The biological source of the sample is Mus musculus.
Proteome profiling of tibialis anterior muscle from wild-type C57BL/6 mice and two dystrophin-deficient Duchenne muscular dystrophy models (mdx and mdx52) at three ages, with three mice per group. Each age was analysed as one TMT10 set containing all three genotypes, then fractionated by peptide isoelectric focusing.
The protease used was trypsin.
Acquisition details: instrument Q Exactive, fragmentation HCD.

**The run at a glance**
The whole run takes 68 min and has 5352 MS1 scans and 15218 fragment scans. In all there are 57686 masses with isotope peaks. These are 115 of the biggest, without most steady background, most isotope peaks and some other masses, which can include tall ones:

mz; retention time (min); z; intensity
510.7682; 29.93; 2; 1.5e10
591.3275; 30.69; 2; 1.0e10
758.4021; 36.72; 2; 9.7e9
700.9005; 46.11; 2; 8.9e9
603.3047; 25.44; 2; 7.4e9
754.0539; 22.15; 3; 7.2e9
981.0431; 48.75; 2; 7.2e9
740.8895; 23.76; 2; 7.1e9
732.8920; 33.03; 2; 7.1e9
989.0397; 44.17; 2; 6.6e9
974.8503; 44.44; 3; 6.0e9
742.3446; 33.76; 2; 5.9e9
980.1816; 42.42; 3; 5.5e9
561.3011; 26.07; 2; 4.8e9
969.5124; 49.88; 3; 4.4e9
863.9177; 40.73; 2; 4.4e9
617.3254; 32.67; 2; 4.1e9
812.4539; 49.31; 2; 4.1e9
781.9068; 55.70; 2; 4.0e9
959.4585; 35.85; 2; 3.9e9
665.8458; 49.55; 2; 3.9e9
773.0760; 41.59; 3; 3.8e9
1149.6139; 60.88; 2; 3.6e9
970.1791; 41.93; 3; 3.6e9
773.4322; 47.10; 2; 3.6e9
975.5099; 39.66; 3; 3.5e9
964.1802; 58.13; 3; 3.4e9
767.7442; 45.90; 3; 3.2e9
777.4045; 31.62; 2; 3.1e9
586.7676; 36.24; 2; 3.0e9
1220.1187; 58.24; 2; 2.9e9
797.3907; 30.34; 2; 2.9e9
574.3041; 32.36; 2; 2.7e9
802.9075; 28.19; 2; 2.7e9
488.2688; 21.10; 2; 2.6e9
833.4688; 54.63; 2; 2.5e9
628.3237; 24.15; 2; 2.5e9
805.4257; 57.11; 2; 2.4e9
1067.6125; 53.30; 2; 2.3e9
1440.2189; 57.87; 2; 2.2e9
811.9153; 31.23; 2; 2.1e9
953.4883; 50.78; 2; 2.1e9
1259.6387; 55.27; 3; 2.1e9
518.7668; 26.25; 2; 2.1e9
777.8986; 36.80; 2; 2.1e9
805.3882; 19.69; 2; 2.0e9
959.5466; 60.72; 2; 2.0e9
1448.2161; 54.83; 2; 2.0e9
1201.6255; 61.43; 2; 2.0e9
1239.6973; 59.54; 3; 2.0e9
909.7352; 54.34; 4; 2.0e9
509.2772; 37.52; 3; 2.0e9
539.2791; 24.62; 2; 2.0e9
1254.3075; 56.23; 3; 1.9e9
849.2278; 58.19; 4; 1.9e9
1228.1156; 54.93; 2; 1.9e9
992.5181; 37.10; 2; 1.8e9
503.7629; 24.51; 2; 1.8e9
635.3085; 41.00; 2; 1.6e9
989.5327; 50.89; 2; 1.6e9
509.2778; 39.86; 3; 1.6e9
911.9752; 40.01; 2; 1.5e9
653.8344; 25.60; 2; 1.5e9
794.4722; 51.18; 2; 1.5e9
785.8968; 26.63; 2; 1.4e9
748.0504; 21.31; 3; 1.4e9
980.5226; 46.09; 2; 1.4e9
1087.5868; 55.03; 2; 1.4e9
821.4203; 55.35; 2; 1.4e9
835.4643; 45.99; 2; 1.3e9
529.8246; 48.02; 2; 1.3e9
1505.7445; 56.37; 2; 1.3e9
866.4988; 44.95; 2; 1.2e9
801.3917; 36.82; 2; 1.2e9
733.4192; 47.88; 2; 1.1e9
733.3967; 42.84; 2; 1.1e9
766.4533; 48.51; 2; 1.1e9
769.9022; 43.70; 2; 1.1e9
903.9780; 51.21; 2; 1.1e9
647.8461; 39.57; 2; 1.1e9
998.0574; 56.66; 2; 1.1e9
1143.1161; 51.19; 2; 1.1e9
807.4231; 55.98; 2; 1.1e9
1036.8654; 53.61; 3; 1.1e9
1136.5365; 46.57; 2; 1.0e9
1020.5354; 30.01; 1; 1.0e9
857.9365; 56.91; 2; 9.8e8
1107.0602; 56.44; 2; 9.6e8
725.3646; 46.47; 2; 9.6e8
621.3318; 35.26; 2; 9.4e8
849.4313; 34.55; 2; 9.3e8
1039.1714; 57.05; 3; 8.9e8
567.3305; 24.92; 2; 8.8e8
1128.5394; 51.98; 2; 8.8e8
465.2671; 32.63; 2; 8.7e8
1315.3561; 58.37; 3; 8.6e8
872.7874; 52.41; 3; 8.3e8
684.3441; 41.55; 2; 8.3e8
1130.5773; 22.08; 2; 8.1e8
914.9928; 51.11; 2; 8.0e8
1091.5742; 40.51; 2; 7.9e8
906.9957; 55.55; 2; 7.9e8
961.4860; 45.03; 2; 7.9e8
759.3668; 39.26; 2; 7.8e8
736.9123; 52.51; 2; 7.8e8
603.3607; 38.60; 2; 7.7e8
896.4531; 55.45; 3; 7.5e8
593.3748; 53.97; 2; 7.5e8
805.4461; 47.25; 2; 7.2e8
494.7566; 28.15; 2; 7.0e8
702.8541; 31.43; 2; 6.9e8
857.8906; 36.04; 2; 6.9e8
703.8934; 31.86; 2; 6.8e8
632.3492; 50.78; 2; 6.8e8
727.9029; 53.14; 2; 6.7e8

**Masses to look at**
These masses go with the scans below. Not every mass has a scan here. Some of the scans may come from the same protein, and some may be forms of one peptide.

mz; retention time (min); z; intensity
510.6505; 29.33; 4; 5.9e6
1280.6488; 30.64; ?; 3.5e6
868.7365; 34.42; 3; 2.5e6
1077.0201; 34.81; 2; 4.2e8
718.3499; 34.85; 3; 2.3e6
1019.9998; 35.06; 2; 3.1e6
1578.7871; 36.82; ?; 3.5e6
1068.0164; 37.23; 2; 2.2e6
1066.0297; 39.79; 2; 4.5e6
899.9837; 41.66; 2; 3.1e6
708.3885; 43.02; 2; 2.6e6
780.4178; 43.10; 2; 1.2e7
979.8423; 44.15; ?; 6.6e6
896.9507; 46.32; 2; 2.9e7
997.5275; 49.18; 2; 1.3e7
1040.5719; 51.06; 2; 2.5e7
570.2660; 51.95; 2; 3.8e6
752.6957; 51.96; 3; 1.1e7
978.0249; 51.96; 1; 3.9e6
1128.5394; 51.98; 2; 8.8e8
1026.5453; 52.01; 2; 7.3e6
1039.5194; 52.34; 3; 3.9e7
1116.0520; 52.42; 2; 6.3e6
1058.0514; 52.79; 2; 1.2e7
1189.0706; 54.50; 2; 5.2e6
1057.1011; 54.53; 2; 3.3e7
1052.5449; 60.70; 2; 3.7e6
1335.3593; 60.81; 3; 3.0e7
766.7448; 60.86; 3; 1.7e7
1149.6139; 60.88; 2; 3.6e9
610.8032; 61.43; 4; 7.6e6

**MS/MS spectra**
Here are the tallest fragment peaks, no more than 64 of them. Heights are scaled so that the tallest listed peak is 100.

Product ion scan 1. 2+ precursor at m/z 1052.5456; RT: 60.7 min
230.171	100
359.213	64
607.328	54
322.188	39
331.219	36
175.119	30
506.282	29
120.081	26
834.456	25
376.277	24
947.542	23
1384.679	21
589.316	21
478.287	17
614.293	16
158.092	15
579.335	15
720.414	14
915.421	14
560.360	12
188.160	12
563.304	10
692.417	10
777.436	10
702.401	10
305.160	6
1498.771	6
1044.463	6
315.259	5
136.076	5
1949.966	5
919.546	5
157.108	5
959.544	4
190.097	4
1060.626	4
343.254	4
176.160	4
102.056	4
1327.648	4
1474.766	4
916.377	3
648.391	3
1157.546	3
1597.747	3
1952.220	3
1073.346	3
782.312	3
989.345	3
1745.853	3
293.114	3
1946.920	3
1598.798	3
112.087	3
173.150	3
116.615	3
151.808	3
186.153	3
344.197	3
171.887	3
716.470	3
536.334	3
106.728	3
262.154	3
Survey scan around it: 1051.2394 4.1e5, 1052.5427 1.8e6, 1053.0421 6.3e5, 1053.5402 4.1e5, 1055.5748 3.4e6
Proposed peptides:
#1 (+229.16)-Q(+0.98)FTIGGLLEATEYEFR, probability 99%
Fragment assignments: 102.056 is imm(E) | 112.087 is imm(R-NH3) | 120.081 is imm(F) | 136.076 is imm(Y) | 157.108 is y1-H2O+ | 158.092 is y1-NH3+ | 175.119 is y1+ | 230.171 is cleaved tag | 293.114 is internal EY | 305.160 is y2-NH3+ | 322.188 is y2+ | 331.219 is a1+ | 359.213 is b1+ | 478.287 is a2+ | 506.282 is b2+ | 579.335 is a3+ | 589.316 is b3-H2O+ | 607.328 is b3+ | 614.293 is y4+ | 692.417 is a4+ | 702.401 is b4-H2O+ | 720.414 is b4+ | 777.436 is b5+ | 834.456 is b6+ | 915.421 is y7+ | 919.546 is a7+ | 947.542 is b7+ | 1044.463 is y8+ | 1060.626 is b8+ | 1157.546 is y9+ | 1327.648 is y11+ | 1384.679 is y12+ | 1598.798 is y14+

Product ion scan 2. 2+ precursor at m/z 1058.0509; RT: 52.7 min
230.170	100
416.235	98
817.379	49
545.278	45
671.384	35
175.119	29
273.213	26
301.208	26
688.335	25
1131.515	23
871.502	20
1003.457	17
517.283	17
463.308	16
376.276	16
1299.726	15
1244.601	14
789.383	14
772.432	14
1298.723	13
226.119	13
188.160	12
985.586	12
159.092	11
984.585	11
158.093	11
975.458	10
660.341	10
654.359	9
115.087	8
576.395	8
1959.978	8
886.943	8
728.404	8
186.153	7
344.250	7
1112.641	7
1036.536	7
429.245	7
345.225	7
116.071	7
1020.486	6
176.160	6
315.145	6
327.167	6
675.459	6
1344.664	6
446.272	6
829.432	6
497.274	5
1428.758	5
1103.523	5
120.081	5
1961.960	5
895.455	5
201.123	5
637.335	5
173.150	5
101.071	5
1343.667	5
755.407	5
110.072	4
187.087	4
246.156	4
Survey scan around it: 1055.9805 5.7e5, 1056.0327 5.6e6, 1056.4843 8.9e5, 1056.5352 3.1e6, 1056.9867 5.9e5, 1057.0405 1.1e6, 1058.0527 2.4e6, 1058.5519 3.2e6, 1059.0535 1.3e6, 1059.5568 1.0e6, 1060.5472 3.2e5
Proposed peptides:
#1 (+229.16)-ADEE(+14.02)EWQIVTPQTGLR, probability 90%
Fragment assignments: 101.071 is imm(Q) | 158.093 is y1-NH3+ | 159.092 is imm(W) | 175.119 is y1+ | 201.123 is internal VT | 226.119 is internal PQ | 230.170 is cleaved tag | 273.213 is a1+ | 301.208 is b1+ | 315.145 is internal WQ | 327.167 is internal TPQ | 345.225 is y3+ | 416.235 is b2+ | 429.245 is y4-NH3+ | 446.272 is y4+ | 497.274 is internal PQTGL | 517.283 is a3+ | 545.278 is b3+ | 654.359 is y6-NH3+ | 660.341 is a4+ | 671.384 is y6+ | 688.335 is b4+ | 755.407 is y7-NH3+ | 772.432 is y7+ | 789.383 is a5+ | 817.379 is b5+ | 871.502 is y8+ | 975.458 is a6+ | 984.585 is y9+ | 985.586 is y9+ isotope | 1003.457 is b6+ | 1103.523 is a7+ | 1112.641 is y10+ | 1131.515 is b7+ | 1244.601 is b8+ | 1298.723 is y11+ | 1299.726 is y11+ isotope | 1343.667 is b9+ | 1344.664 is b9+ isotope

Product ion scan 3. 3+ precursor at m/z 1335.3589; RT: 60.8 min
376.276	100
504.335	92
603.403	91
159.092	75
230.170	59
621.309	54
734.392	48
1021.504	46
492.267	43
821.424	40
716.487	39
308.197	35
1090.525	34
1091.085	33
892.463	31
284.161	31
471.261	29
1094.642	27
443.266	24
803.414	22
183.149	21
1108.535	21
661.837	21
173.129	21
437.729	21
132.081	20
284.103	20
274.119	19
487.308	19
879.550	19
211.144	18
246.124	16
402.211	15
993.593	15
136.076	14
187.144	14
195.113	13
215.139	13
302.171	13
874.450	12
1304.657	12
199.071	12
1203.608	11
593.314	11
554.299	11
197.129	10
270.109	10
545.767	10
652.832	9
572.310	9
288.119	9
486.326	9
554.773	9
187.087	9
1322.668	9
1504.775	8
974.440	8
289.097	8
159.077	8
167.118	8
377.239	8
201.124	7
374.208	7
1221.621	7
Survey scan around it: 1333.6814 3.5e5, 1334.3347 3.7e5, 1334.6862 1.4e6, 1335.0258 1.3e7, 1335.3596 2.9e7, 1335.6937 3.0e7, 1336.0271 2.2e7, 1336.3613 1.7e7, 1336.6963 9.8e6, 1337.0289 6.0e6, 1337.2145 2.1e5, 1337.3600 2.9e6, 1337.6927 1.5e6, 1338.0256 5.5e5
Proposed peptides:
#1 (+229.16)-FDEISAESITLSWNPPLYTGGC(+57.02)QITNYIVQK(+229.16) via the M+1 peak, probability 95%
Fragment assignments: 136.076 is imm(Y) | 159.077 is internal SA | 159.092 is imm(W) | 167.118 is internal PP-CO | 173.129 is internal IS-CO | 183.149 is internal PL-CO | 187.144 is internal IT-CO | 195.113 is internal PP | 197.129 is internal IT-H2O | 201.124 is internal IS | 211.144 is internal PL | 215.139 is internal IT | 230.170 is cleaved tag | 246.124 is internal SW-CO | 270.109 is internal SAE-H2O | 274.119 is internal SW | 284.161 is internal SIT-H2O | 288.119 is internal SAE | 289.097 is internal C(+57.02)Q | 302.171 is internal SIT | 308.197 is internal PPL | 374.208 is internal PLY | 376.276 is y1+ | 377.239 is b1+ | 471.261 is internal PPLY | 486.326 is y2-H2O+ | 487.308 is y2-NH3+ | 492.267 is b2+ | 504.335 is y2+ | 572.310 is internal PPLYT | 593.314 is a3+ | 603.403 is y3+ | 621.309 is b3+ | 716.487 is y4+ | 734.392 is b4+ | 803.414 is b5-H2O+ | 821.424 is b5+ | 874.450 is b6-H2O+ | 879.550 is y5+ | 892.463 is b6+ | 993.593 is y6+ | 1021.504 is b7+ | 1090.525 is b8-H2O+ | 1091.085 is y17++ | 1094.642 is y7+ | 1108.535 is b8+ | 1203.608 is b9-H2O+ | 1221.621 is b9+ | 1304.657 is b10-H2O+ | 1322.668 is b10+ | 1504.775 is b12-H2O+

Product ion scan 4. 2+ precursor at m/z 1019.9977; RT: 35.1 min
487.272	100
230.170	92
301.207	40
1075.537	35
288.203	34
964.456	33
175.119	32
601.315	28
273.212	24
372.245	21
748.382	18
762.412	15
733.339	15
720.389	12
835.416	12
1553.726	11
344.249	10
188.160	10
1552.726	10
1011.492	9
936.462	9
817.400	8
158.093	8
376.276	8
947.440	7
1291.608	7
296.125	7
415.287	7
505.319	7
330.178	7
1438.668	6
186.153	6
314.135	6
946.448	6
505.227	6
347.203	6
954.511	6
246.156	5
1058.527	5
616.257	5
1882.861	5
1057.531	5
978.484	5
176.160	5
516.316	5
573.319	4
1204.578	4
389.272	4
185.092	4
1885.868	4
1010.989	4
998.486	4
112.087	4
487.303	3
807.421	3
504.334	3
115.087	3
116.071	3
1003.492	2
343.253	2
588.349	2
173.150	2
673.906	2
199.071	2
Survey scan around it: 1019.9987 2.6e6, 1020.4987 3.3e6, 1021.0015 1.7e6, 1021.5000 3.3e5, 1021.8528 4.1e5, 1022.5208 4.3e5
Proposed peptides:
#1 (+229.16)-AADNFSEPSESSGAITAR, probability 99%
Fragment assignments: 112.087 is imm(R-NH3) | 158.093 is y1-NH3+ | 175.119 is y1+ | 185.092 is internal PS | 230.170 is cleaved tag | 246.156 is y2+ | 273.212 is a1+ | 296.125 is internal SEP-H2O | 301.207 is b1+ | 314.135 is internal SEP | 330.178 is y3-NH3+ | 344.249 is a2+ | 347.203 is y3+ | 372.245 is b2+ | 487.272 is b3+ | 573.319 is a4+ | 588.349 is y6+ | 601.315 is b4+ | 720.389 is a5+ | 748.382 is b5+ | 762.412 is y8+ | 807.421 is a6+ | 817.400 is b6-H2O+ | 835.416 is b6+ | 936.462 is a7+ | 946.448 is b7-H2O+ | 964.456 is b7+ | 978.484 is y10+ | 1010.989 is p-H2O++ | 1011.492 is p-NH3++ | 1057.531 is y11-H2O+ | 1058.527 is y11-H2O+ isotope | 1075.537 is y11+ | 1204.578 is y12+ | 1291.608 is y13+ | 1552.726 is y15+ | 1553.726 is y15+ isotope

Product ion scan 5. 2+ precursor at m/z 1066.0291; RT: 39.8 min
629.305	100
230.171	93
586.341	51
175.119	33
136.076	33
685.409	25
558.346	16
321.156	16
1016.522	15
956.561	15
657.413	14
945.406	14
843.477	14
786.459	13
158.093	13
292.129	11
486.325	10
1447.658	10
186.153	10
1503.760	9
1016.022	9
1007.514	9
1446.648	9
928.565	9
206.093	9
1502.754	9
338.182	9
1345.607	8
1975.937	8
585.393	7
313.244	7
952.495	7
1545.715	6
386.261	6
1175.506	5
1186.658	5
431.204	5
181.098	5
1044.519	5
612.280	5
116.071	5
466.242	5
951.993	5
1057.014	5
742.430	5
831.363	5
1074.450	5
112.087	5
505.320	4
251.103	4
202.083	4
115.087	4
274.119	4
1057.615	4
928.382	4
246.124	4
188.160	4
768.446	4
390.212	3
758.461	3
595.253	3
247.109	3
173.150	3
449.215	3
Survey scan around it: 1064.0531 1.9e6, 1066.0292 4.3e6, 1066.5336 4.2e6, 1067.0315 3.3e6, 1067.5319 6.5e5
Proposed peptides:
#1 (+229.16)-QK(+100.02)VTGLTENSDYQYR, probability 90%
Fragment assignments: 112.087 is imm(R-NH3) | 136.076 is imm(Y) | 158.093 is y1-NH3+ | 175.119 is y1+ | 202.083 is internal NS | 230.171 is cleaved tag | 292.129 is internal YQ | 321.156 is y2-NH3+ | 338.182 is y2+ | 449.215 is y3-NH3+ | 466.242 is y3+ | 558.346 is a2+ | 586.341 is b2+ | 612.280 is y4-NH3+ | 629.305 is y4+ | 657.413 is a3+ | 685.409 is b3+ | 758.461 is a4+ | 768.446 is b4-H2O+ | 786.459 is b4+ | 831.363 is y6+ | 843.477 is b5+ | 928.382 is y7-NH3+ | 928.565 is a6+ | 945.406 is y7+ | 956.561 is b6+ | 1057.615 is b7+ | 1074.450 is y8+ | 1175.506 is y9+ | 1186.658 is b8+ | 1345.607 is y11+ | 1446.648 is y12+ | 1447.658 is y12+ isotope | 1502.754 is b11+ | 1503.760 is b11+ isotope | 1545.715 is y13+

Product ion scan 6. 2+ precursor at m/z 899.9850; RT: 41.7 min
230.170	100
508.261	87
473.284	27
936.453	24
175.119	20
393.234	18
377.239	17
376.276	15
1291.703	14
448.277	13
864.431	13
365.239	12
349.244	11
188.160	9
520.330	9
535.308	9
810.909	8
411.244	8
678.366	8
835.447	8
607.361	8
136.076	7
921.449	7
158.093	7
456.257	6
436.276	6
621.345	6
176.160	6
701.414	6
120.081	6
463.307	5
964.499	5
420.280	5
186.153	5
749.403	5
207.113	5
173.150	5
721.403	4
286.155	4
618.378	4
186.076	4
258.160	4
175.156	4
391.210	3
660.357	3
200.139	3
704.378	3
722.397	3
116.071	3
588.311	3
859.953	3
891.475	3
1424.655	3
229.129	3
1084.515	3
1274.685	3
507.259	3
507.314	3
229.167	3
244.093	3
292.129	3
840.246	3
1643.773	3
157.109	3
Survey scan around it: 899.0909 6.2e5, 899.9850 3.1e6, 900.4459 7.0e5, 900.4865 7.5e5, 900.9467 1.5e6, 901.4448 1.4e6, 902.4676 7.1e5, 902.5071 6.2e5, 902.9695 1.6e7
Proposed peptides:
#1 (+229.16)-YN(+0.98)LTLENNSGSK(+229.16), probability 99%
Fragment assignments: 136.076 is imm(Y) | 230.170 is cleaved tag | 365.239 is a1+ | 376.276 is y1+ | 393.234 is b1+ | 463.307 is y2+ | 508.261 is b2+ | 520.330 is y3+ | 607.361 is y4+ | 621.345 is b3+ | 704.378 is b4-H2O+ | 721.403 is y5+ | 722.397 is b4+ | 835.447 is y6+ | 891.475 is p-NH3++ | 964.499 is y7+ | 1274.685 is y10-NH3+ | 1291.703 is y10+

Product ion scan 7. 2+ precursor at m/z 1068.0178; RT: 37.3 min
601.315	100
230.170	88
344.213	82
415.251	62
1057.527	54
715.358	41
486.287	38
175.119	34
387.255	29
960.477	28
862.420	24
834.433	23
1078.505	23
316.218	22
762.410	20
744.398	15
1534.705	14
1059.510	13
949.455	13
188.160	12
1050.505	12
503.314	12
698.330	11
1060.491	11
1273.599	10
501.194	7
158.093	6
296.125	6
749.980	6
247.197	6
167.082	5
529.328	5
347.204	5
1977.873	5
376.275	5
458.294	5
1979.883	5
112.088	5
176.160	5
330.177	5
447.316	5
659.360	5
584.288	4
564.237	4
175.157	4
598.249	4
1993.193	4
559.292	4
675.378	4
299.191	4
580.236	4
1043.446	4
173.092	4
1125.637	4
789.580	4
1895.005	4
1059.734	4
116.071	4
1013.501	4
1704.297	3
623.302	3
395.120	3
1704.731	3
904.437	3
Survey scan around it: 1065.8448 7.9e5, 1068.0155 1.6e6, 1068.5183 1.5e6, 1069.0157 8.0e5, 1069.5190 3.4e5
Proposed peptides:
#1 (+229.16)-NAADNFSEPS(-18.01)ESSGAITAR, probability 45%
#2 (+229.16)-NAADNFSEPSES(-18.01)SGAITAR, probability 25%
#3 (+229.16)-NAADNFSEPSE(-18.01)SSGAITAR, probability 15%
The fragments leave the site open.
Fragment assignments (best match): 112.088 is imm(R-NH3) | 158.093 is y1-NH3+ | 167.082 is internal PS(-18.01) | 173.092 is internal TA | 175.119 is y1+ | 230.170 is cleaved tag | 296.125 is internal EPS(-18.01) | 316.218 is a1+ | 330.177 is y3-NH3+ | 344.213 is b1+ | 347.204 is y3+ | 387.255 is a2+ | 415.251 is b2+ | 458.294 is a3+ | 486.287 is b3+ | 584.288 is b4-NH3+ | 601.315 is b4+ | 675.378 is y7+ | 698.330 is b5-NH3+ | 715.358 is b5+ | 744.398 is y8-H2O+ | 762.410 is y8+ | 834.433 is a6+ | 862.420 is b6+ | 949.455 is b7+ | 960.477 is y10+ | 1050.505 is a8+ | 1057.527 is y11+ | 1059.510 is p-NH3++ | 1060.491 is b8-H2O+ | 1078.505 is b8+ | 1273.599 is y13+ | 1534.705 is y15+

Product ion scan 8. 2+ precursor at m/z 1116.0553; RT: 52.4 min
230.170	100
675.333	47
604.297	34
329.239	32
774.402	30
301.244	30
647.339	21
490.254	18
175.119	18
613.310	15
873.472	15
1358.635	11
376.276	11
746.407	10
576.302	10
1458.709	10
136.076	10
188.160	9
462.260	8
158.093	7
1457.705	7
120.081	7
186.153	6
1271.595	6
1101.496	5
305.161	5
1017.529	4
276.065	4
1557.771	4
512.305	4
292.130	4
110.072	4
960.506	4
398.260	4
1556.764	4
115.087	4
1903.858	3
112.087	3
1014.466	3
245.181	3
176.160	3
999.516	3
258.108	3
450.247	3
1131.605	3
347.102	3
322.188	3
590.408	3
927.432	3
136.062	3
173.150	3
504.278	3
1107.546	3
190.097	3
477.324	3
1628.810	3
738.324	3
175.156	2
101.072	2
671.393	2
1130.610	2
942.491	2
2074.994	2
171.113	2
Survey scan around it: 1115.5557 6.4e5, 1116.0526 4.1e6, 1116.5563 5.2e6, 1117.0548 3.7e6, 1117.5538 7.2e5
Proposed peptides:
#1 (+229.16)-VC(+57.02)N(+0.98)AVVSGLSSGQEYQFR, probability 98%
Fragment assignments: 101.072 is imm(Q) | 112.087 is imm(R-NH3) | 120.081 is imm(F) | 136.076 is imm(Y) | 158.093 is y1-NH3+ | 171.113 is internal AV | 175.119 is y1+ | 230.170 is cleaved tag | 258.108 is internal QE | 276.065 is internal C(+57.02)N(+0.98) | 292.130 is internal YQ | 301.244 is a1+ | 305.161 is y2-NH3+ | 322.188 is y2+ | 329.239 is b1+ | 347.102 is internal C(+57.02)N(+0.98)A | 450.247 is y3+ | 576.302 is a3+ | 604.297 is b3+ | 613.310 is y4+ | 647.339 is a4+ | 675.333 is b4+ | 746.407 is a5+ | 774.402 is b5+ | 873.472 is b6+ | 927.432 is y7+ | 942.491 is b7-H2O+ | 960.506 is b7+ | 999.516 is b8-H2O+ | 1014.466 is y8+ | 1017.529 is b8+ | 1101.496 is y9+ | 1107.546 is p-NH3++ | 1130.610 is b9+ | 1131.605 is b9+ isotope | 1271.595 is y11+ | 1358.635 is y12+ | 1457.705 is y13+ | 1458.709 is y13+ isotope | 1556.764 is y14+ | 1557.771 is y14+ isotope

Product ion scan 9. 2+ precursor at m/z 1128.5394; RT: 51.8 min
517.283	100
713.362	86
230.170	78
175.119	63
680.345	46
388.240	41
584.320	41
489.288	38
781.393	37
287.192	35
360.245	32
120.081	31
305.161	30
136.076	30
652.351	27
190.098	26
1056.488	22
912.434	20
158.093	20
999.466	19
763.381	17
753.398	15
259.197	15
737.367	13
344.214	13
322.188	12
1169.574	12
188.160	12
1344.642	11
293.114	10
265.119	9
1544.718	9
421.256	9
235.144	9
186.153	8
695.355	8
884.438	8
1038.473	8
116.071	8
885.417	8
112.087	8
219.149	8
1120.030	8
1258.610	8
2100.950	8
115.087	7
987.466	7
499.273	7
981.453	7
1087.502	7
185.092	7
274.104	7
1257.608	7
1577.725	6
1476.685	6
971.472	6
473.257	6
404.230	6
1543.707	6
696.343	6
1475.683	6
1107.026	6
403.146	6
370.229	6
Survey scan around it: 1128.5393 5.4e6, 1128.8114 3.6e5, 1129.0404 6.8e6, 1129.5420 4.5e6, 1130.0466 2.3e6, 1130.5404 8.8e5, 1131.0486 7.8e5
Proposed peptides:
#1 (+229.16)-GTEYTMSGLTTGDEYVFR, probability 99%
Fragment assignments: 112.087 is imm(R-NH3) | 120.081 is imm(F) | 136.076 is imm(Y) | 158.093 is y1-NH3+ | 175.119 is y1+ | 230.170 is cleaved tag | 259.197 is a1+ | 265.119 is internal YT | 274.104 is internal TGD | 287.192 is b1+ | 293.114 is internal EY | 305.161 is y2-NH3+ | 322.188 is y2+ | 360.245 is a2+ | 370.229 is b2-H2O+ | 388.240 is b2+ | 403.146 is internal TGDE | 404.230 is y3-NH3+ | 421.256 is y3+ | 489.288 is a3+ | 499.273 is b3-H2O+ | 517.283 is b3+ | 584.320 is y4+ | 652.351 is a4+ | 680.345 is b4+ | 695.355 is y5-H2O+ | 713.362 is y5+ | 753.398 is a5+ | 763.381 is b5-H2O+ | 781.393 is b5+ | 884.438 is a6+ | 885.417 is y7+ | 912.434 is b6+ | 971.472 is a7+ | 981.453 is b7-H2O+ | 999.466 is b7+ | 1038.473 is b8-H2O+ | 1056.488 is b8+ | 1087.502 is y9+ | 1120.030 is p-NH3++ | 1169.574 is b9+ | 1257.608 is y11+ | 1258.610 is y11+ isotope | 1344.642 is y12+ | 1475.683 is y13+ | 1476.685 is y13+ isotope | 1543.707 is b13+ | 1544.718 is b13+ isotope

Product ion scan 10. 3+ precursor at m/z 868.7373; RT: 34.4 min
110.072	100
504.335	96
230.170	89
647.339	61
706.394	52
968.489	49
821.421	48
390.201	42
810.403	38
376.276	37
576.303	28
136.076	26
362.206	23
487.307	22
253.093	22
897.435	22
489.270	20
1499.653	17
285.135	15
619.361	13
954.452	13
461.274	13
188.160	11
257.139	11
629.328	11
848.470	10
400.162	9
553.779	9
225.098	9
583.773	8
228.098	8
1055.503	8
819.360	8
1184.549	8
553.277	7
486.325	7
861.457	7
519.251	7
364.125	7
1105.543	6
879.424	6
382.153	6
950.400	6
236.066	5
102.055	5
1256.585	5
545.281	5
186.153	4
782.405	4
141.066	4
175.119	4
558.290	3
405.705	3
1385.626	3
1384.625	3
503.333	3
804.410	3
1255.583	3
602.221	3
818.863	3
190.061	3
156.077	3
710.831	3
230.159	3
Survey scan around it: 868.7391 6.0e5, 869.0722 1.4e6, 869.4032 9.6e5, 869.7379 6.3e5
Proposed peptides:
#1 (+229.16)-C(+57.02)VSAYSGTEAEDHFDSDQK(+229.16), probability 99%
Fragment assignments: 102.055 is imm(E) | 110.072 is imm(H) | 136.076 is imm(Y) | 225.098 is internal DH-CO | 230.170 is cleaved tag | 253.093 is internal DH | 257.139 is internal HF-CO | 285.135 is internal HF | 362.206 is a1+ | 376.276 is y1+ | 390.201 is b1+ | 400.162 is internal DHF | 461.274 is a2+ | 486.325 is y2-H2O+ | 487.307 is y2-NH3+ | 489.270 is b2+ | 504.335 is y2+ | 553.277 is y7++ | 553.779 is y7++ isotope | 558.290 is b3-H2O+ | 576.303 is b3+ | 619.361 is y3+ | 629.328 is b4-H2O+ | 647.339 is b4+ | 706.394 is y4+ | 710.831 is y10++ | 782.405 is a5+ | 810.403 is b5+ | 818.863 is b13++ | 821.421 is y5+ | 879.424 is b6-H2O+ | 897.435 is b6+ | 954.452 is b7+ | 968.489 is y6+ | 1055.503 is b8+ | 1105.543 is y7+ | 1184.549 is b9+ | 1255.583 is b10+ | 1384.625 is b11+ | 1385.626 is b11+ isotope | 1499.653 is b12+

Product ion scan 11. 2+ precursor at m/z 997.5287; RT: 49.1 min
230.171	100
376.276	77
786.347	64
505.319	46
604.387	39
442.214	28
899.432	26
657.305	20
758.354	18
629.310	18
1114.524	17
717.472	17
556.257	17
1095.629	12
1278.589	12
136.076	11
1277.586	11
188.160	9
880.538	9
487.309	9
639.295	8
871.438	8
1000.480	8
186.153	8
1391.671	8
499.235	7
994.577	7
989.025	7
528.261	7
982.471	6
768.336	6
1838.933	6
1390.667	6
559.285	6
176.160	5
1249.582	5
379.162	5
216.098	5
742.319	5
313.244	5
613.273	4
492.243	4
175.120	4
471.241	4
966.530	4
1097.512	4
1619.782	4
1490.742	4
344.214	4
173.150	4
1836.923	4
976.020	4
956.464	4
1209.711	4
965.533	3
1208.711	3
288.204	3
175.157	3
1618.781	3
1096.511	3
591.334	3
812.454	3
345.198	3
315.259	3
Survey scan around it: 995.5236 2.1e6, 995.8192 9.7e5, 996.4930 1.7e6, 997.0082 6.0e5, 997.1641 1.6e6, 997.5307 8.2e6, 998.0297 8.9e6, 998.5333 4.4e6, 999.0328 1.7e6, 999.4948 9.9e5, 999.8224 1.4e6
Proposed peptides:
#1 (+229.16)-DD(-18.01)GGTEITNYIVEK(+229.16), probability 85%
Fragment assignments: 136.076 is imm(Y) | 216.098 is internal TN | 230.171 is cleaved tag | 345.198 is b1+ | 376.276 is y1+ | 379.162 is internal TNY | 442.214 is b2+ | 471.241 is a3+ | 487.309 is y2-H2O+ | 492.243 is internal ITNY | 499.235 is b3+ | 505.319 is y2+ | 528.261 is a4+ | 556.257 is b4+ | 604.387 is y3+ | 629.310 is a5+ | 639.295 is b5-H2O+ | 657.305 is b5+ | 717.472 is y4+ | 758.354 is a6+ | 768.336 is b6-H2O+ | 786.347 is b6+ | 871.438 is a7+ | 880.538 is y5+ | 899.432 is b7+ | 982.471 is b8-H2O+ | 989.025 is p-NH3++ | 994.577 is y6+ | 1000.480 is b8+ | 1095.629 is y7+ | 1096.511 is b9-H2O+ | 1097.512 is b9-H2O+ isotope | 1114.524 is b9+ | 1208.711 is y8+ | 1209.711 is y8+ isotope | 1277.586 is b10+ | 1278.589 is b10+ isotope | 1390.667 is b11+ | 1391.671 is b11+ isotope | 1618.781 is b13+ | 1619.782 is b13+ isotope

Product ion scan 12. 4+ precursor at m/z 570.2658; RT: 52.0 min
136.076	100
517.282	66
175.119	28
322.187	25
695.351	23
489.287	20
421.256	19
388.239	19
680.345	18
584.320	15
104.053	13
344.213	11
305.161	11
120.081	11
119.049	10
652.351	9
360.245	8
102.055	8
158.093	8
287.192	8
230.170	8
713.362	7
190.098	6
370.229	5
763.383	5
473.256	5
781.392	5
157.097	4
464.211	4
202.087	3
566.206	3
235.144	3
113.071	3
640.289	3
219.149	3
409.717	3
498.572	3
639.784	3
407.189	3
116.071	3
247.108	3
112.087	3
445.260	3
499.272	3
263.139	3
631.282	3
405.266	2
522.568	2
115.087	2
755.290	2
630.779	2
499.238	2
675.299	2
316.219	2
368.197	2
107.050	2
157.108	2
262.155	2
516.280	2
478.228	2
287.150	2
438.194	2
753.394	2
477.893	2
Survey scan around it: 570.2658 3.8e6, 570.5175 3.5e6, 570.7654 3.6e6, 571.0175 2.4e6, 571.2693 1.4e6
Against scan 9, this peptide measures about 21.97 Da heavier. The peaks in common include scan 9's b3+, b4+, b5+, y1+, y2+, y3+, y4+ and y5+.
Proposed peptides:
#1 (+229.16)-GTEYTMSGLTTGDEYVFR, carrying a sodium ion in place of a proton (+21.982 Da) at an undetermined site, probability 90%
Fragment assignments: 102.055 is imm(E) | 104.053 is imm(M) | 112.087 is imm(R-NH3) | 120.081 is imm(F) | 136.076 is imm(Y) | 157.108 is y1-H2O+ | 158.093 is y1-NH3+ | 175.119 is y1+ | 230.170 is cleaved tag | 235.144 is internal YV-CO | 263.139 is internal YV | 287.192 is b1+ | 305.161 is y2-NH3+ | 322.187 is y2+ | 360.245 is a2+ | 370.229 is b2-H2O+ | 388.239 is b2+ | 421.256 is y3+ | 489.287 is a3+ | 499.272 is b3-H2O+ | 517.282 is b3+ | 584.320 is y4+ | 652.351 is a4+ | 675.299 is y12-NH3++ | 680.345 is b4+ | 695.351 is y5-H2O+ | 713.362 is y5+ | 753.394 is a5+ | 763.383 is b5-H2O+ | 781.392 is b5+

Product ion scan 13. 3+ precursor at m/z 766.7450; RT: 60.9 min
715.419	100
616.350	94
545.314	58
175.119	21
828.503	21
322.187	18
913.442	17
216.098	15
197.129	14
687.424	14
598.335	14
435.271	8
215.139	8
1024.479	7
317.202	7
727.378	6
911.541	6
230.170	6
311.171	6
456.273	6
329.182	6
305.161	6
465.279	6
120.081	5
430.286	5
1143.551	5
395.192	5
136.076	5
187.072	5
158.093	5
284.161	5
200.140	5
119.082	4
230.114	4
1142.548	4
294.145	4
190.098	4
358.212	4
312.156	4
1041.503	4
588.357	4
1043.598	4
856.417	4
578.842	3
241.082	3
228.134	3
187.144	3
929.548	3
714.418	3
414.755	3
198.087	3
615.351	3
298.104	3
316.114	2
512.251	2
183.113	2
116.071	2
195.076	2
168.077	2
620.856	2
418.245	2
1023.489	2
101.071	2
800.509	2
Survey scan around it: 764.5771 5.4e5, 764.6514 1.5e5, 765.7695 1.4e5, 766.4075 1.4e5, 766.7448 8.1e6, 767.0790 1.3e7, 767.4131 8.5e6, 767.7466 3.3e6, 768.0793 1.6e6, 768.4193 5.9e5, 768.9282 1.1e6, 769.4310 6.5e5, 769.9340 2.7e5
Proposed peptides:
#1 (+229.16)-SLDAVITNLTQGEEYLFR, probability 99%
Fragment assignments: 101.071 is imm(Q) | 120.081 is imm(F) | 136.076 is imm(Y) | 158.093 is y1-NH3+ | 175.119 is y1+ | 187.072 is internal DA | 187.144 is internal IT-CO | 197.129 is internal IT-H2O | 198.087 is internal TN-H2O | 200.140 is internal NL-CO | 215.139 is internal IT | 216.098 is internal TN | 228.134 is internal NL | 230.114 is internal TQ | 230.170 is cleaved tag | 298.104 is internal GEE-H2O | 305.161 is y2-NH3+ | 311.171 is internal ITN-H2O | 316.114 is internal GEE | 317.202 is b1+ | 322.187 is y2+ | 329.182 is internal ITN | 418.245 is y3-NH3+ | 430.286 is b2+ | 435.271 is y3+ | 512.251 is y8-H2O++ | 545.314 is b3+ | 588.357 is a4+ | 598.335 is y4+ | 616.350 is b4+ | 687.424 is a5+ | 715.419 is b5+ | 727.378 is y5+ | 800.509 is a6+ | 828.503 is b6+ | 856.417 is y6+ | 911.541 is b7-H2O+ | 913.442 is y7+ | 929.548 is b7+ | 1023.489 is y8-H2O+ | 1024.479 is y8-NH3+ | 1041.503 is y8+ | 1043.598 is b8+ | 1142.548 is y9+ | 1143.551 is y9+ isotope

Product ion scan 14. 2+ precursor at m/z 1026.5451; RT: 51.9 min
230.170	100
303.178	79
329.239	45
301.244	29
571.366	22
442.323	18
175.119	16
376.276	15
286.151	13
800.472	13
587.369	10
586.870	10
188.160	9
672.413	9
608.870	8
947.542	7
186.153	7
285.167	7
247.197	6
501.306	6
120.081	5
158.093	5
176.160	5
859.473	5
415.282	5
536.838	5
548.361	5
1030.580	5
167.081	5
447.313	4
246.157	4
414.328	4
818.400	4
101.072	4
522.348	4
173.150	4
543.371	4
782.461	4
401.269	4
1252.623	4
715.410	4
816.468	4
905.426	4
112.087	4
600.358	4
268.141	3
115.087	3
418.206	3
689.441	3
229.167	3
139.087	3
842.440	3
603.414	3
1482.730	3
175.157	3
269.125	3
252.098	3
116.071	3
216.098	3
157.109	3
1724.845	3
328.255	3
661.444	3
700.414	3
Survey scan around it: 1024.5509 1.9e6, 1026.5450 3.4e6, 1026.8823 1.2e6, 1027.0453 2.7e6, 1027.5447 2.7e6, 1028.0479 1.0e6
Proposed peptides:
#1 (+229.16)-VIETQFTVSGLTEDQR, probability 99%
Fragment assignments: 101.072 is imm(Q) | 112.087 is imm(R-NH3) | 120.081 is imm(F) | 157.109 is y1-H2O+ | 158.093 is y1-NH3+ | 175.119 is y1+ | 230.170 is cleaved tag | 285.167 is y2-H2O+ | 286.151 is y2-NH3+ | 301.244 is a1+ | 303.178 is y2+ | 329.239 is b1+ | 414.328 is a2+ | 418.206 is y3+ | 442.323 is b2+ | 543.371 is a3+ | 571.366 is b3+ | 672.413 is b4+ | 782.461 is b5-H2O+ | 800.472 is b5+ | 818.400 is y7+ | 905.426 is y8+ | 947.542 is b6+ | 1030.580 is b7-H2O+ | 1252.623 is y11+

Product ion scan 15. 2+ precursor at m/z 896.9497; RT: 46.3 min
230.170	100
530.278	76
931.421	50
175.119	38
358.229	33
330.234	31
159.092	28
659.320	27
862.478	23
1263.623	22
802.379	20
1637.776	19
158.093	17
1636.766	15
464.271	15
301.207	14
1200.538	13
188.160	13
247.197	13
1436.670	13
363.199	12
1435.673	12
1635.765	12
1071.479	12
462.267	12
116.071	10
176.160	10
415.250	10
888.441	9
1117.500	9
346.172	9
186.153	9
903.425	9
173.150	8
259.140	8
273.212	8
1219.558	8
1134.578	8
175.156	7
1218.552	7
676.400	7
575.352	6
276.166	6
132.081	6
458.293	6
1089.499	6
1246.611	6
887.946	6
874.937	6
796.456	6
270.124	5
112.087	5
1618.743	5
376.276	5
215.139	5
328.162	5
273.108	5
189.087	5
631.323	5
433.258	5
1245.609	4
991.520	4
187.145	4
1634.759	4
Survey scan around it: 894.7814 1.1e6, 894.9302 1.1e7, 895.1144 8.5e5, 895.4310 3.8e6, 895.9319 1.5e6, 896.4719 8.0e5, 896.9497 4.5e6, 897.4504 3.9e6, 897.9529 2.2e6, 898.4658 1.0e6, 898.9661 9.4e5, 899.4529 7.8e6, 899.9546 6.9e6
Proposed peptides:
#1 (+229.16)-QGDEE(+14.02)EWTIVSTR, probability 90%
Fragment assignments: 112.087 is imm(R-NH3) | 158.093 is y1-NH3+ | 159.092 is imm(W) | 175.119 is y1+ | 187.145 is internal TI-CO | 189.087 is internal ST | 215.139 is internal TI | 230.170 is cleaved tag | 259.140 is y2-NH3+ | 273.108 is internal EE(+14.02) | 276.166 is y2+ | 330.234 is a1+ | 346.172 is y3-NH3+ | 358.229 is b1+ | 363.199 is y3+ | 415.250 is b2+ | 462.267 is y4+ | 530.278 is b3+ | 575.352 is y5+ | 631.323 is a4+ | 659.320 is b4+ | 676.400 is y6+ | 802.379 is b5+ | 862.478 is y7+ | 887.946 is p-H2O++ | 888.441 is p-NH3++ | 903.425 is a6+ | 931.421 is b6+ | 991.520 is y8+ | 1089.499 is a7+ | 1117.500 is b7+ | 1134.578 is y9+ | 1200.538 is b8-H2O+ | 1218.552 is b8+ | 1219.558 is b8+ isotope | 1245.609 is y10-H2O+ | 1246.611 is y10-H2O+ isotope | 1263.623 is y10+ | 1435.673 is y12+ | 1436.670 is y12+ isotope

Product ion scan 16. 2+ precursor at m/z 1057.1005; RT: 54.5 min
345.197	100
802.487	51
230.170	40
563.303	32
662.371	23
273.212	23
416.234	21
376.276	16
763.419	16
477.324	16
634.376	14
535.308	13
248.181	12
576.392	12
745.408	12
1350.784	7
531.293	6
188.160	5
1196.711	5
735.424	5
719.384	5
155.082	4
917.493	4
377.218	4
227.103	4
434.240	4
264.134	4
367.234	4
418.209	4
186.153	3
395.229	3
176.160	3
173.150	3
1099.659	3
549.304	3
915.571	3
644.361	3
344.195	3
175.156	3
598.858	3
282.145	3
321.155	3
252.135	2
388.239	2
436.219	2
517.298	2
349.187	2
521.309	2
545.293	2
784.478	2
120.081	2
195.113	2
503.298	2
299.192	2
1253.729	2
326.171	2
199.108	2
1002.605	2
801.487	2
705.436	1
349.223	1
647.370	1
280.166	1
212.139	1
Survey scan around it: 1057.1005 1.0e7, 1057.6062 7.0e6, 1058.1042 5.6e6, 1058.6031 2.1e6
Proposed peptides:
#1 (+229.16)-N(+0.98)AFVTPGPPSIPEVTK(+229.16), probability 99%
Fragment assignments: 120.081 is imm(F) | 155.082 is internal PG | 195.113 is internal PP | 199.108 is internal TP | 227.103 is internal PE | 230.170 is cleaved tag | 252.135 is internal PGP | 264.134 is internal PPS-H2O | 282.145 is internal PPS | 326.171 is internal PEV | 345.197 is b1+ | 349.187 is internal PGPP | 376.276 is y1+ | 388.239 is a2+ | 395.229 is internal PPSI | 416.234 is b2+ | 436.219 is internal PGPPS | 477.324 is y2+ | 535.308 is a3+ | 545.293 is b3-H2O+ | 549.304 is internal PGPPSI | 563.303 is b3+ | 576.392 is y3+ | 598.858 is y9++ | 634.376 is a4+ | 644.361 is b4-H2O+ | 662.371 is b4+ | 705.436 is y4+ | 735.424 is a5+ | 745.408 is b5-H2O+ | 763.419 is b5+ | 784.478 is y5-H2O+ | 802.487 is y5+ | 915.571 is y6+ | 917.493 is b7+ | 1002.605 is y7+ | 1099.659 is y8+ | 1196.711 is y9+ | 1253.729 is y10+ | 1350.784 is y11+

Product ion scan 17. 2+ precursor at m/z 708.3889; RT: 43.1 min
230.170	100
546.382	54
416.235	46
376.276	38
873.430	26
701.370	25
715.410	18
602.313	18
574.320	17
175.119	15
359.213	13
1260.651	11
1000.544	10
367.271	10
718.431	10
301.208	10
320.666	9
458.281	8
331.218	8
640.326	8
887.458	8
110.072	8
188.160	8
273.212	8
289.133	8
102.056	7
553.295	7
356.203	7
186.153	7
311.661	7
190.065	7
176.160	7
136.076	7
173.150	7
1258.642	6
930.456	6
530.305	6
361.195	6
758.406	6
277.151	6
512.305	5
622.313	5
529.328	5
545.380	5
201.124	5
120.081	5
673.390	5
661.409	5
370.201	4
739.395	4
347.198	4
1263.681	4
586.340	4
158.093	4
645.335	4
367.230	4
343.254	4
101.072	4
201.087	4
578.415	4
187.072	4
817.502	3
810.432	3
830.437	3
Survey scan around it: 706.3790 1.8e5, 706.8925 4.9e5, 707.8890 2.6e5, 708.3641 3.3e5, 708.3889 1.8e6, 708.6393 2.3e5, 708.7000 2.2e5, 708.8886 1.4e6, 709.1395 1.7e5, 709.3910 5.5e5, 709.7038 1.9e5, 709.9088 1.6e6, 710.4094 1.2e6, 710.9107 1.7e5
Proposed peptides:
#1 (+229.16)-ADLGDWH(+15.99)K(+229.16), probability 60%
#2 (+229.16)-ADLGDW(+15.99)HK(+229.16), probability 10%
The fragments leave the site open.
Fragment assignments (best match): 110.072 is imm(H) | 230.170 is cleaved tag | 273.212 is a1+ | 301.208 is b1+ | 376.276 is y1+ | 416.235 is b2+ | 512.305 is y2-NH3+ | 586.340 is b4+ | 701.370 is b5+ | 715.410 is y3+ | 830.437 is y4+ | 1000.544 is y6+

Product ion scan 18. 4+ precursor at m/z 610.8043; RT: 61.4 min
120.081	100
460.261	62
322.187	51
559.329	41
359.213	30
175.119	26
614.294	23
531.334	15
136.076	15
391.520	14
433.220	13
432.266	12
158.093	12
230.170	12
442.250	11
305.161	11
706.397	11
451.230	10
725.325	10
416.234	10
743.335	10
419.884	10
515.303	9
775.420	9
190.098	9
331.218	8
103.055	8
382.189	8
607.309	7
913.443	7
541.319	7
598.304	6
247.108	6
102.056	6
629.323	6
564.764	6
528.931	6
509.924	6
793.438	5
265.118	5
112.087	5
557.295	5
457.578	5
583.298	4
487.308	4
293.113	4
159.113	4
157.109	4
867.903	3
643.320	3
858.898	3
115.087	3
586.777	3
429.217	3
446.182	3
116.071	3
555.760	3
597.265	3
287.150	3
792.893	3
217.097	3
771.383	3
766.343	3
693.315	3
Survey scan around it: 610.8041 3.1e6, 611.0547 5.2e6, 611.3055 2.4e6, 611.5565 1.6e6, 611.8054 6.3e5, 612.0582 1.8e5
Proposed peptides:
#1 (+229.16)-ETVFSVQNLIEGLEYEFR with a calcium ion in place of two protons (+37.947 Da); the site is not settled, probability 90%
Fragment assignments: 102.056 is imm(E) | 112.087 is imm(R-NH3) | 120.081 is imm(F) | 136.076 is imm(Y) | 157.109 is y1-H2O+ | 158.093 is y1-NH3+ | 175.119 is y1+ | 230.170 is cleaved tag | 265.118 is internal EY-CO | 293.113 is internal EY | 305.161 is y2-NH3+ | 322.187 is y2+ | 331.218 is a1+ | 359.213 is b1+ | 432.266 is a2+ | 433.220 is y3-H2O+ | 442.250 is b2-H2O+ | 451.230 is y3+ | 460.261 is b2+ | 531.334 is a3+ | 541.319 is b3-H2O+ | 559.329 is b3+ | 597.265 is y9++ | 614.294 is y4+ | 706.397 is b4+ | 725.325 is y5-H2O+ | 743.335 is y5+ | 766.343 is y12-NH3++ | 775.420 is b5-H2O+ | 858.898 is y14-H2O++ | 867.903 is y14++ | 913.443 is y7+

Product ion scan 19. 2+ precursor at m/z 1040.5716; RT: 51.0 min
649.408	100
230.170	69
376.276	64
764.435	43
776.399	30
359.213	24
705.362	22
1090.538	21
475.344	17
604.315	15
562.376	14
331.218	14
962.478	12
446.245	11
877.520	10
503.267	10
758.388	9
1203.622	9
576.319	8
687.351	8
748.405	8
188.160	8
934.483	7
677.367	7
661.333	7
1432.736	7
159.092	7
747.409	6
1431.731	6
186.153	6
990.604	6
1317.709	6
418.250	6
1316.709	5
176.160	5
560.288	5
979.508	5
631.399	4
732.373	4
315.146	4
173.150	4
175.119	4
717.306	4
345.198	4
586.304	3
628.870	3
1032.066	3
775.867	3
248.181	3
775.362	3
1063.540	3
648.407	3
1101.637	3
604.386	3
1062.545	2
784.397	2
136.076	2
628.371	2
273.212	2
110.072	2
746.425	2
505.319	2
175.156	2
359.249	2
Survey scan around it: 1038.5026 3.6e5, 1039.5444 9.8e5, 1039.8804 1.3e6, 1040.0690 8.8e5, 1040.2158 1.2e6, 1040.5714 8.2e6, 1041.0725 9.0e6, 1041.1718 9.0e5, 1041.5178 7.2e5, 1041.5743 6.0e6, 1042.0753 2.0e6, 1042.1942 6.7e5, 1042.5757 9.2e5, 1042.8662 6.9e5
Proposed peptides:
#1 (+229.16)-ESGTTAWQLIN(+0.98)SSVK(+229.16), probability 99%
Fragment assignments: 159.092 is imm(W) | 230.170 is cleaved tag | 315.146 is internal WQ | 331.218 is a1+ | 359.213 is b1+ | 359.249 is y1-NH3+ | 376.276 is y1+ | 418.250 is a2+ | 446.245 is b2+ | 475.344 is y2+ | 503.267 is b3+ | 562.376 is y3+ | 576.319 is a4+ | 586.304 is b4-H2O+ | 604.315 is b4+ | 631.399 is y4-H2O+ | 649.408 is y4+ | 677.367 is a5+ | 687.351 is b5-H2O+ | 705.362 is b5+ | 746.425 is y5-H2O+ | 747.409 is y5-NH3+ | 748.405 is a6+ | 758.388 is b6-H2O+ | 764.435 is y5+ | 776.399 is b6+ | 877.520 is y6+ | 934.483 is a7+ | 962.478 is b7+ | 990.604 is y7+ | 1032.066 is p-NH3++ | 1062.545 is a8+ | 1063.540 is a8+ isotope | 1090.538 is b8+ | 1101.637 is y8-NH3+ | 1203.622 is b9+ | 1316.709 is b10+ | 1317.709 is b10+ isotope | 1431.731 is b11+ | 1432.736 is b11+ isotope

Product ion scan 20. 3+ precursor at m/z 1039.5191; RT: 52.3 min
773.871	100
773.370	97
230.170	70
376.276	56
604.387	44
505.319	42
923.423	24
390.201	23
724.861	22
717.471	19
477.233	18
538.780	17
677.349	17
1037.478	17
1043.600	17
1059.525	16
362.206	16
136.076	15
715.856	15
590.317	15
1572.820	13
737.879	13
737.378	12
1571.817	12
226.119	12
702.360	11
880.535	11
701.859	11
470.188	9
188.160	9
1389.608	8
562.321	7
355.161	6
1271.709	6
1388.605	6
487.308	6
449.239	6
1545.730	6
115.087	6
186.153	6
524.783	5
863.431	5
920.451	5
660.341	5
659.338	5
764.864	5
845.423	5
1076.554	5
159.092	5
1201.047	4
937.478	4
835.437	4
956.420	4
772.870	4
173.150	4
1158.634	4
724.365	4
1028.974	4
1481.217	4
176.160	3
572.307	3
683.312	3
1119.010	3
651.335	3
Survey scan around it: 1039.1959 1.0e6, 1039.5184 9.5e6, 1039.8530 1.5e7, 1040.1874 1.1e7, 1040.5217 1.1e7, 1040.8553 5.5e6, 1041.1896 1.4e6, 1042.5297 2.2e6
Proposed peptides:
#1 (+229.16)-C(+57.02)SLSWGRPQEDGGADIDYYIVEK(+229.16), probability 99%
Fragment assignments: 136.076 is imm(Y) | 159.092 is imm(W) | 226.119 is internal PQ | 230.170 is cleaved tag | 355.161 is internal PQE | 362.206 is a1+ | 376.276 is y1+ | 390.201 is b1+ | 449.239 is a2+ | 470.188 is internal PQED | 477.233 is b2+ | 487.308 is y2-H2O+ | 505.319 is y2+ | 538.780 is b7++ | 562.321 is a3+ | 572.307 is b3-H2O+ | 590.317 is b3+ | 604.387 is y3+ | 651.335 is b9++ | 659.338 is b4-H2O+ | 677.349 is b4+ | 715.856 is b10++ | 717.471 is y4+ | 764.864 is b11-NH3++ | 773.370 is b11++ | 773.871 is b11++ isotope | 835.437 is a5+ | 845.423 is b5-H2O+ | 863.431 is b5+ | 880.535 is y5+ | 920.451 is b6+ | 923.423 is b15++ | 1028.974 is b17-NH3++ | 1037.478 is b17++ | 1043.600 is y6+ | 1059.525 is b7-NH3+ | 1076.554 is b7+ | 1119.010 is b18++ | 1158.634 is y7+ | 1271.709 is y8+ | 1545.730 is b11+ | 1571.817 is y12+ | 1572.820 is y12+ isotope

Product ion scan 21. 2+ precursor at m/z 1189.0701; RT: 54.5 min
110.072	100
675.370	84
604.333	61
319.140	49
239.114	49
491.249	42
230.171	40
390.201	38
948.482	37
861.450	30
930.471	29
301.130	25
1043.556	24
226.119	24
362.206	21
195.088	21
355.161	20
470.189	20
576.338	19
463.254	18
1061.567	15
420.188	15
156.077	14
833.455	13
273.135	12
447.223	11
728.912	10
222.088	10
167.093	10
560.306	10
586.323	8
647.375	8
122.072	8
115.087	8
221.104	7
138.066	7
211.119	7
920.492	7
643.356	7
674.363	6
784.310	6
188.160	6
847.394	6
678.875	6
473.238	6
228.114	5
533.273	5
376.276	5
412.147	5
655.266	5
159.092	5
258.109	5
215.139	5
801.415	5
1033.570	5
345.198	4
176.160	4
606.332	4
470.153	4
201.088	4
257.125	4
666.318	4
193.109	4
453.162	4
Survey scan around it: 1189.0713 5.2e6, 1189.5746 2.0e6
Proposed peptides:
#1 (+229.16)-C(+57.02)TLAWSLPQEDGGAEITHY, probability 99%
Fragment assignments: 110.072 is imm(H) | 159.092 is imm(W) | 201.088 is internal AE | 211.119 is internal TH-CO | 215.139 is internal TL | 221.104 is internal TH-H2O | 226.119 is internal PQ | 230.171 is cleaved tag | 239.114 is internal TH | 258.109 is internal QE | 301.130 is y2-H2O+ | 319.140 is y2+ | 355.161 is internal PQE | 362.206 is a1+ | 390.201 is b1+ | 420.188 is y3+ | 463.254 is a2+ | 470.189 is internal PQED | 473.238 is b2-H2O+ | 491.249 is b2+ | 533.273 is y4+ | 576.338 is a3+ | 586.323 is b3-H2O+ | 604.333 is b3+ | 647.375 is a4+ | 675.370 is b4+ | 833.455 is a5+ | 847.394 is y8+ | 861.450 is b5+ | 920.492 is a6+ | 930.471 is b6-H2O+ | 948.482 is b6+ | 1033.570 is a7+ | 1043.556 is b7-H2O+ | 1061.567 is b7+

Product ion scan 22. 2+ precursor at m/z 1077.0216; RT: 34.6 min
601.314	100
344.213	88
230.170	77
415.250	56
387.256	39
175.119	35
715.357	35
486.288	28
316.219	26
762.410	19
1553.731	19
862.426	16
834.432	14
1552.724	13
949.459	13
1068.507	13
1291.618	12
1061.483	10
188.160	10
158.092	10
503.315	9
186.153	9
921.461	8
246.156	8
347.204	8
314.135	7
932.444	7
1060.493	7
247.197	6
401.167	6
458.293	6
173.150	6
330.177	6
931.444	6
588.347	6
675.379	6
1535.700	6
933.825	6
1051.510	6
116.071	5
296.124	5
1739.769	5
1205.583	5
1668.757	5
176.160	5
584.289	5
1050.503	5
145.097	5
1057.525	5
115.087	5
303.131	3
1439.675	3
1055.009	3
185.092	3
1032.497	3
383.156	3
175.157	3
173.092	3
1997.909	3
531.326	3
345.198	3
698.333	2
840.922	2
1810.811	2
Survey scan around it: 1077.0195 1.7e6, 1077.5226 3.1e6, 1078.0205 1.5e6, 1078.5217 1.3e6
Compared with scan 4, the neutral mass is about 114.05 Da heavier. The peaks in common include that scan's y1+, y2+, y3+, y6+, y8+, y13+ and y15+. Shifted by that mass: scan 4's b1+ to 415.250 (b2+ here), b2+ to 486.288 (b3+ here), b3+ to 601.314 (b4+ here), b4+ to 715.357 (b5+ here), b5+ to 862.426 (b6+ here).
Proposed peptides:
#1 (+229.16)-NAADNFSEPSESSGAITAR, probability 99%
Fragment assignments: 145.097 is internal TA-CO | 158.092 is y1-NH3+ | 173.092 is internal TA | 175.119 is y1+ | 185.092 is internal PS | 230.170 is cleaved tag | 246.156 is y2+ | 296.124 is internal SEP-H2O | 303.131 is internal SSGA | 314.135 is internal SEP | 316.219 is a1+ | 330.177 is y3-NH3+ | 344.213 is b1+ | 347.204 is y3+ | 387.256 is a2+ | 401.167 is internal SEPS | 415.250 is b2+ | 458.293 is a3+ | 486.288 is b3+ | 531.326 is y5+ | 584.289 is b4-NH3+ | 588.347 is y6+ | 601.314 is b4+ | 675.379 is y7+ | 698.333 is b5-NH3+ | 715.357 is b5+ | 762.410 is y8+ | 834.432 is a6+ | 862.426 is b6+ | 921.461 is a7+ | 931.444 is b7-H2O+ | 949.459 is b7+ | 1057.525 is y11-H2O+ | 1060.493 is b8-H2O+ | 1061.483 is b8-NH3+ | 1068.507 is p-NH3++ | 1291.618 is y13+ | 1535.700 is y15-NH3+ | 1552.724 is y15+ | 1553.731 is y15+ isotope

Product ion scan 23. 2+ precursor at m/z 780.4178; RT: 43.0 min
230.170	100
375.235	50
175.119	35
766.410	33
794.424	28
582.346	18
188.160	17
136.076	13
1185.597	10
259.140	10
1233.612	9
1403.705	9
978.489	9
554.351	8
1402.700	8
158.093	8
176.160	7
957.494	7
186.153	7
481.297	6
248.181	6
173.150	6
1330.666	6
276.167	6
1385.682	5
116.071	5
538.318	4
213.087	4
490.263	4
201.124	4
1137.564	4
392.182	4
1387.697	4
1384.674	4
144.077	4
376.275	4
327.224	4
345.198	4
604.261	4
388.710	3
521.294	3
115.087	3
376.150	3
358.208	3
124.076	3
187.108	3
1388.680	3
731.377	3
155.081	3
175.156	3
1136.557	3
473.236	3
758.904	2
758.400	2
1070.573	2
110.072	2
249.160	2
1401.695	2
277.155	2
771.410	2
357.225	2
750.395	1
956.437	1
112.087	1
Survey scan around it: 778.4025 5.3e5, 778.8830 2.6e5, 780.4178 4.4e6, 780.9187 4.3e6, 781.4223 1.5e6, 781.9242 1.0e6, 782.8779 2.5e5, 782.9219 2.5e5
Proposed peptides:
#1 (+229.16)-PPGTPDYIDVTR, probability 99%
Fragment assignments: 112.087 is imm(R-NH3) | 136.076 is imm(Y) | 155.081 is internal PG | 158.093 is y1-NH3+ | 175.119 is y1+ | 201.124 is internal VT | 213.087 is internal PD | 230.170 is cleaved tag | 249.160 is internal YI-CO | 259.140 is y2-NH3+ | 276.167 is y2+ | 277.155 is internal YI | 327.224 is b1+ | 357.225 is y3-H2O+ | 358.208 is y3-NH3+ | 375.235 is y3+ | 376.150 is internal PDY | 392.182 is internal DYI | 473.236 is y4-NH3+ | 481.297 is b3+ | 490.263 is y4+ | 554.351 is a4+ | 582.346 is b4+ | 604.261 is internal PDYID | 766.410 is y6+ | 771.410 is p-H2O++ | 794.424 is b6+ | 957.494 is b7+ | 978.489 is y8+ | 1070.573 is b8+ | 1136.557 is y10+ | 1185.597 is b9+ | 1233.612 is y11+

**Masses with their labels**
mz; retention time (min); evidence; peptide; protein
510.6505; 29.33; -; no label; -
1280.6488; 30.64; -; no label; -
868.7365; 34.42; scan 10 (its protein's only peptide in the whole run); (+229.16)-C(+57.02)VSAYSGTEAEDHFDSDQK(+229.16); Lipe (rests on one peptide)
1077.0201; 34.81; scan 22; (+229.16)-NAADNFSEPSESSGAITAR; Ttn
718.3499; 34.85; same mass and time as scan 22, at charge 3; (+229.16)-NAADNFSEPSESSGAITAR; Ttn
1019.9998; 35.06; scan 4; (+229.16)-AADNFSEPSESSGAITAR; Ttn
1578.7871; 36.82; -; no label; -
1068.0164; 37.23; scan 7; (+229.16)-NAADNFSEPS(-18.01)ESSGAITAR (site uncertain); Ttn
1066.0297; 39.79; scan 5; (+229.16)-QK(+100.02)VTGLTENSDYQYR; Ttn
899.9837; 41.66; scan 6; (+229.16)-YN(+0.98)LTLENNSGSK(+229.16); Ttn
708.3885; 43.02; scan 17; (+229.16)-ADLGDWH(+15.99)K(+229.16) (uncertain); Ttn, if the peptide is right
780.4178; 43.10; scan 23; (+229.16)-PPGTPDYIDVTR; Ttn
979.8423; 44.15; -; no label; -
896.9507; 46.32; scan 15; (+229.16)-QGDEE(+14.02)EWTIVSTR; Ttn
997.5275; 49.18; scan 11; (+229.16)-DD(-18.01)GGTEITNYIVEK(+229.16); Ttn
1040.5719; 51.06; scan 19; (+229.16)-ESGTTAWQLIN(+0.98)SSVK(+229.16); Ttn
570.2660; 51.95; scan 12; (+229.16)-GTEYTMSGLTTGDEYVFR and a sodium ion in place of a proton (+21.982 Da), position not fixed by the fragments; Ttn
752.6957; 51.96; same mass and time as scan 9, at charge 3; (+229.16)-GTEYTMSGLTTGDEYVFR; Ttn
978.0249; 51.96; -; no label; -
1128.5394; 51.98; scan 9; (+229.16)-GTEYTMSGLTTGDEYVFR; Ttn
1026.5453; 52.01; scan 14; (+229.16)-VIETQFTVSGLTEDQR; Ttn
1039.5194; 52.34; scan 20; (+229.16)-C(+57.02)SLSWGRPQEDGGADIDYYIVEK(+229.16); Ttn
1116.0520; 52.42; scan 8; (+229.16)-VC(+57.02)N(+0.98)AVVSGLSSGQEYQFR; Ttn
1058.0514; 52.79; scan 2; (+229.16)-ADEE(+14.02)EWQIVTPQTGLR; Ttn
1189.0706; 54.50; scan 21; (+229.16)-C(+57.02)TLAWSLPQEDGGAEITHY; Ttn
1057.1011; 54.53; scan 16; (+229.16)-N(+0.98)AFVTPGPPSIPEVTK(+229.16); Ttn
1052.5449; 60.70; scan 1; (+229.16)-Q(+0.98)FTIGGLLEATEYEFR; Ttn
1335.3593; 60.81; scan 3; (+229.16)-FDEISAESITLSWNPPLYTGGC(+57.02)QITNYIVQK(+229.16) via the M+1 peak; Ttn
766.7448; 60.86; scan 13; (+229.16)-SLDAVITNLTQGEEYLFR; Ttn
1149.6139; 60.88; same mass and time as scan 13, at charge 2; (+229.16)-SLDAVITNLTQGEEYLFR; Ttn
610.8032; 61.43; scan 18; (+229.16)-ETVFSVQNLIEGLEYEFR and a calcium ion in place of two protons (+37.947 Da), position not fixed by the fragments; Ttn

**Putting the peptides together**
- Scans 1, 2, 3, 4, 5, 6, 7, 8, 9, 11, 12, 13, 14, 15, 16, 18, 19, 20, 21, 22 and 23: 19 peptides of Titin (Ttn, A2ASS6). These scans cover residues 24974-24991, 25121-25151, 25364-25379, 25750-25765, 26056-26073, 26470-26488, 26965-26976, 27689-27711, 27928-27945, 28850-28865, 28914-28928, 28996-29008, 29646-29657, 30556-30569, 30571-30585, 30946-30964, 32278-32293 and 32670-32687 of its 35213 residues. Scan 17 may belong here too.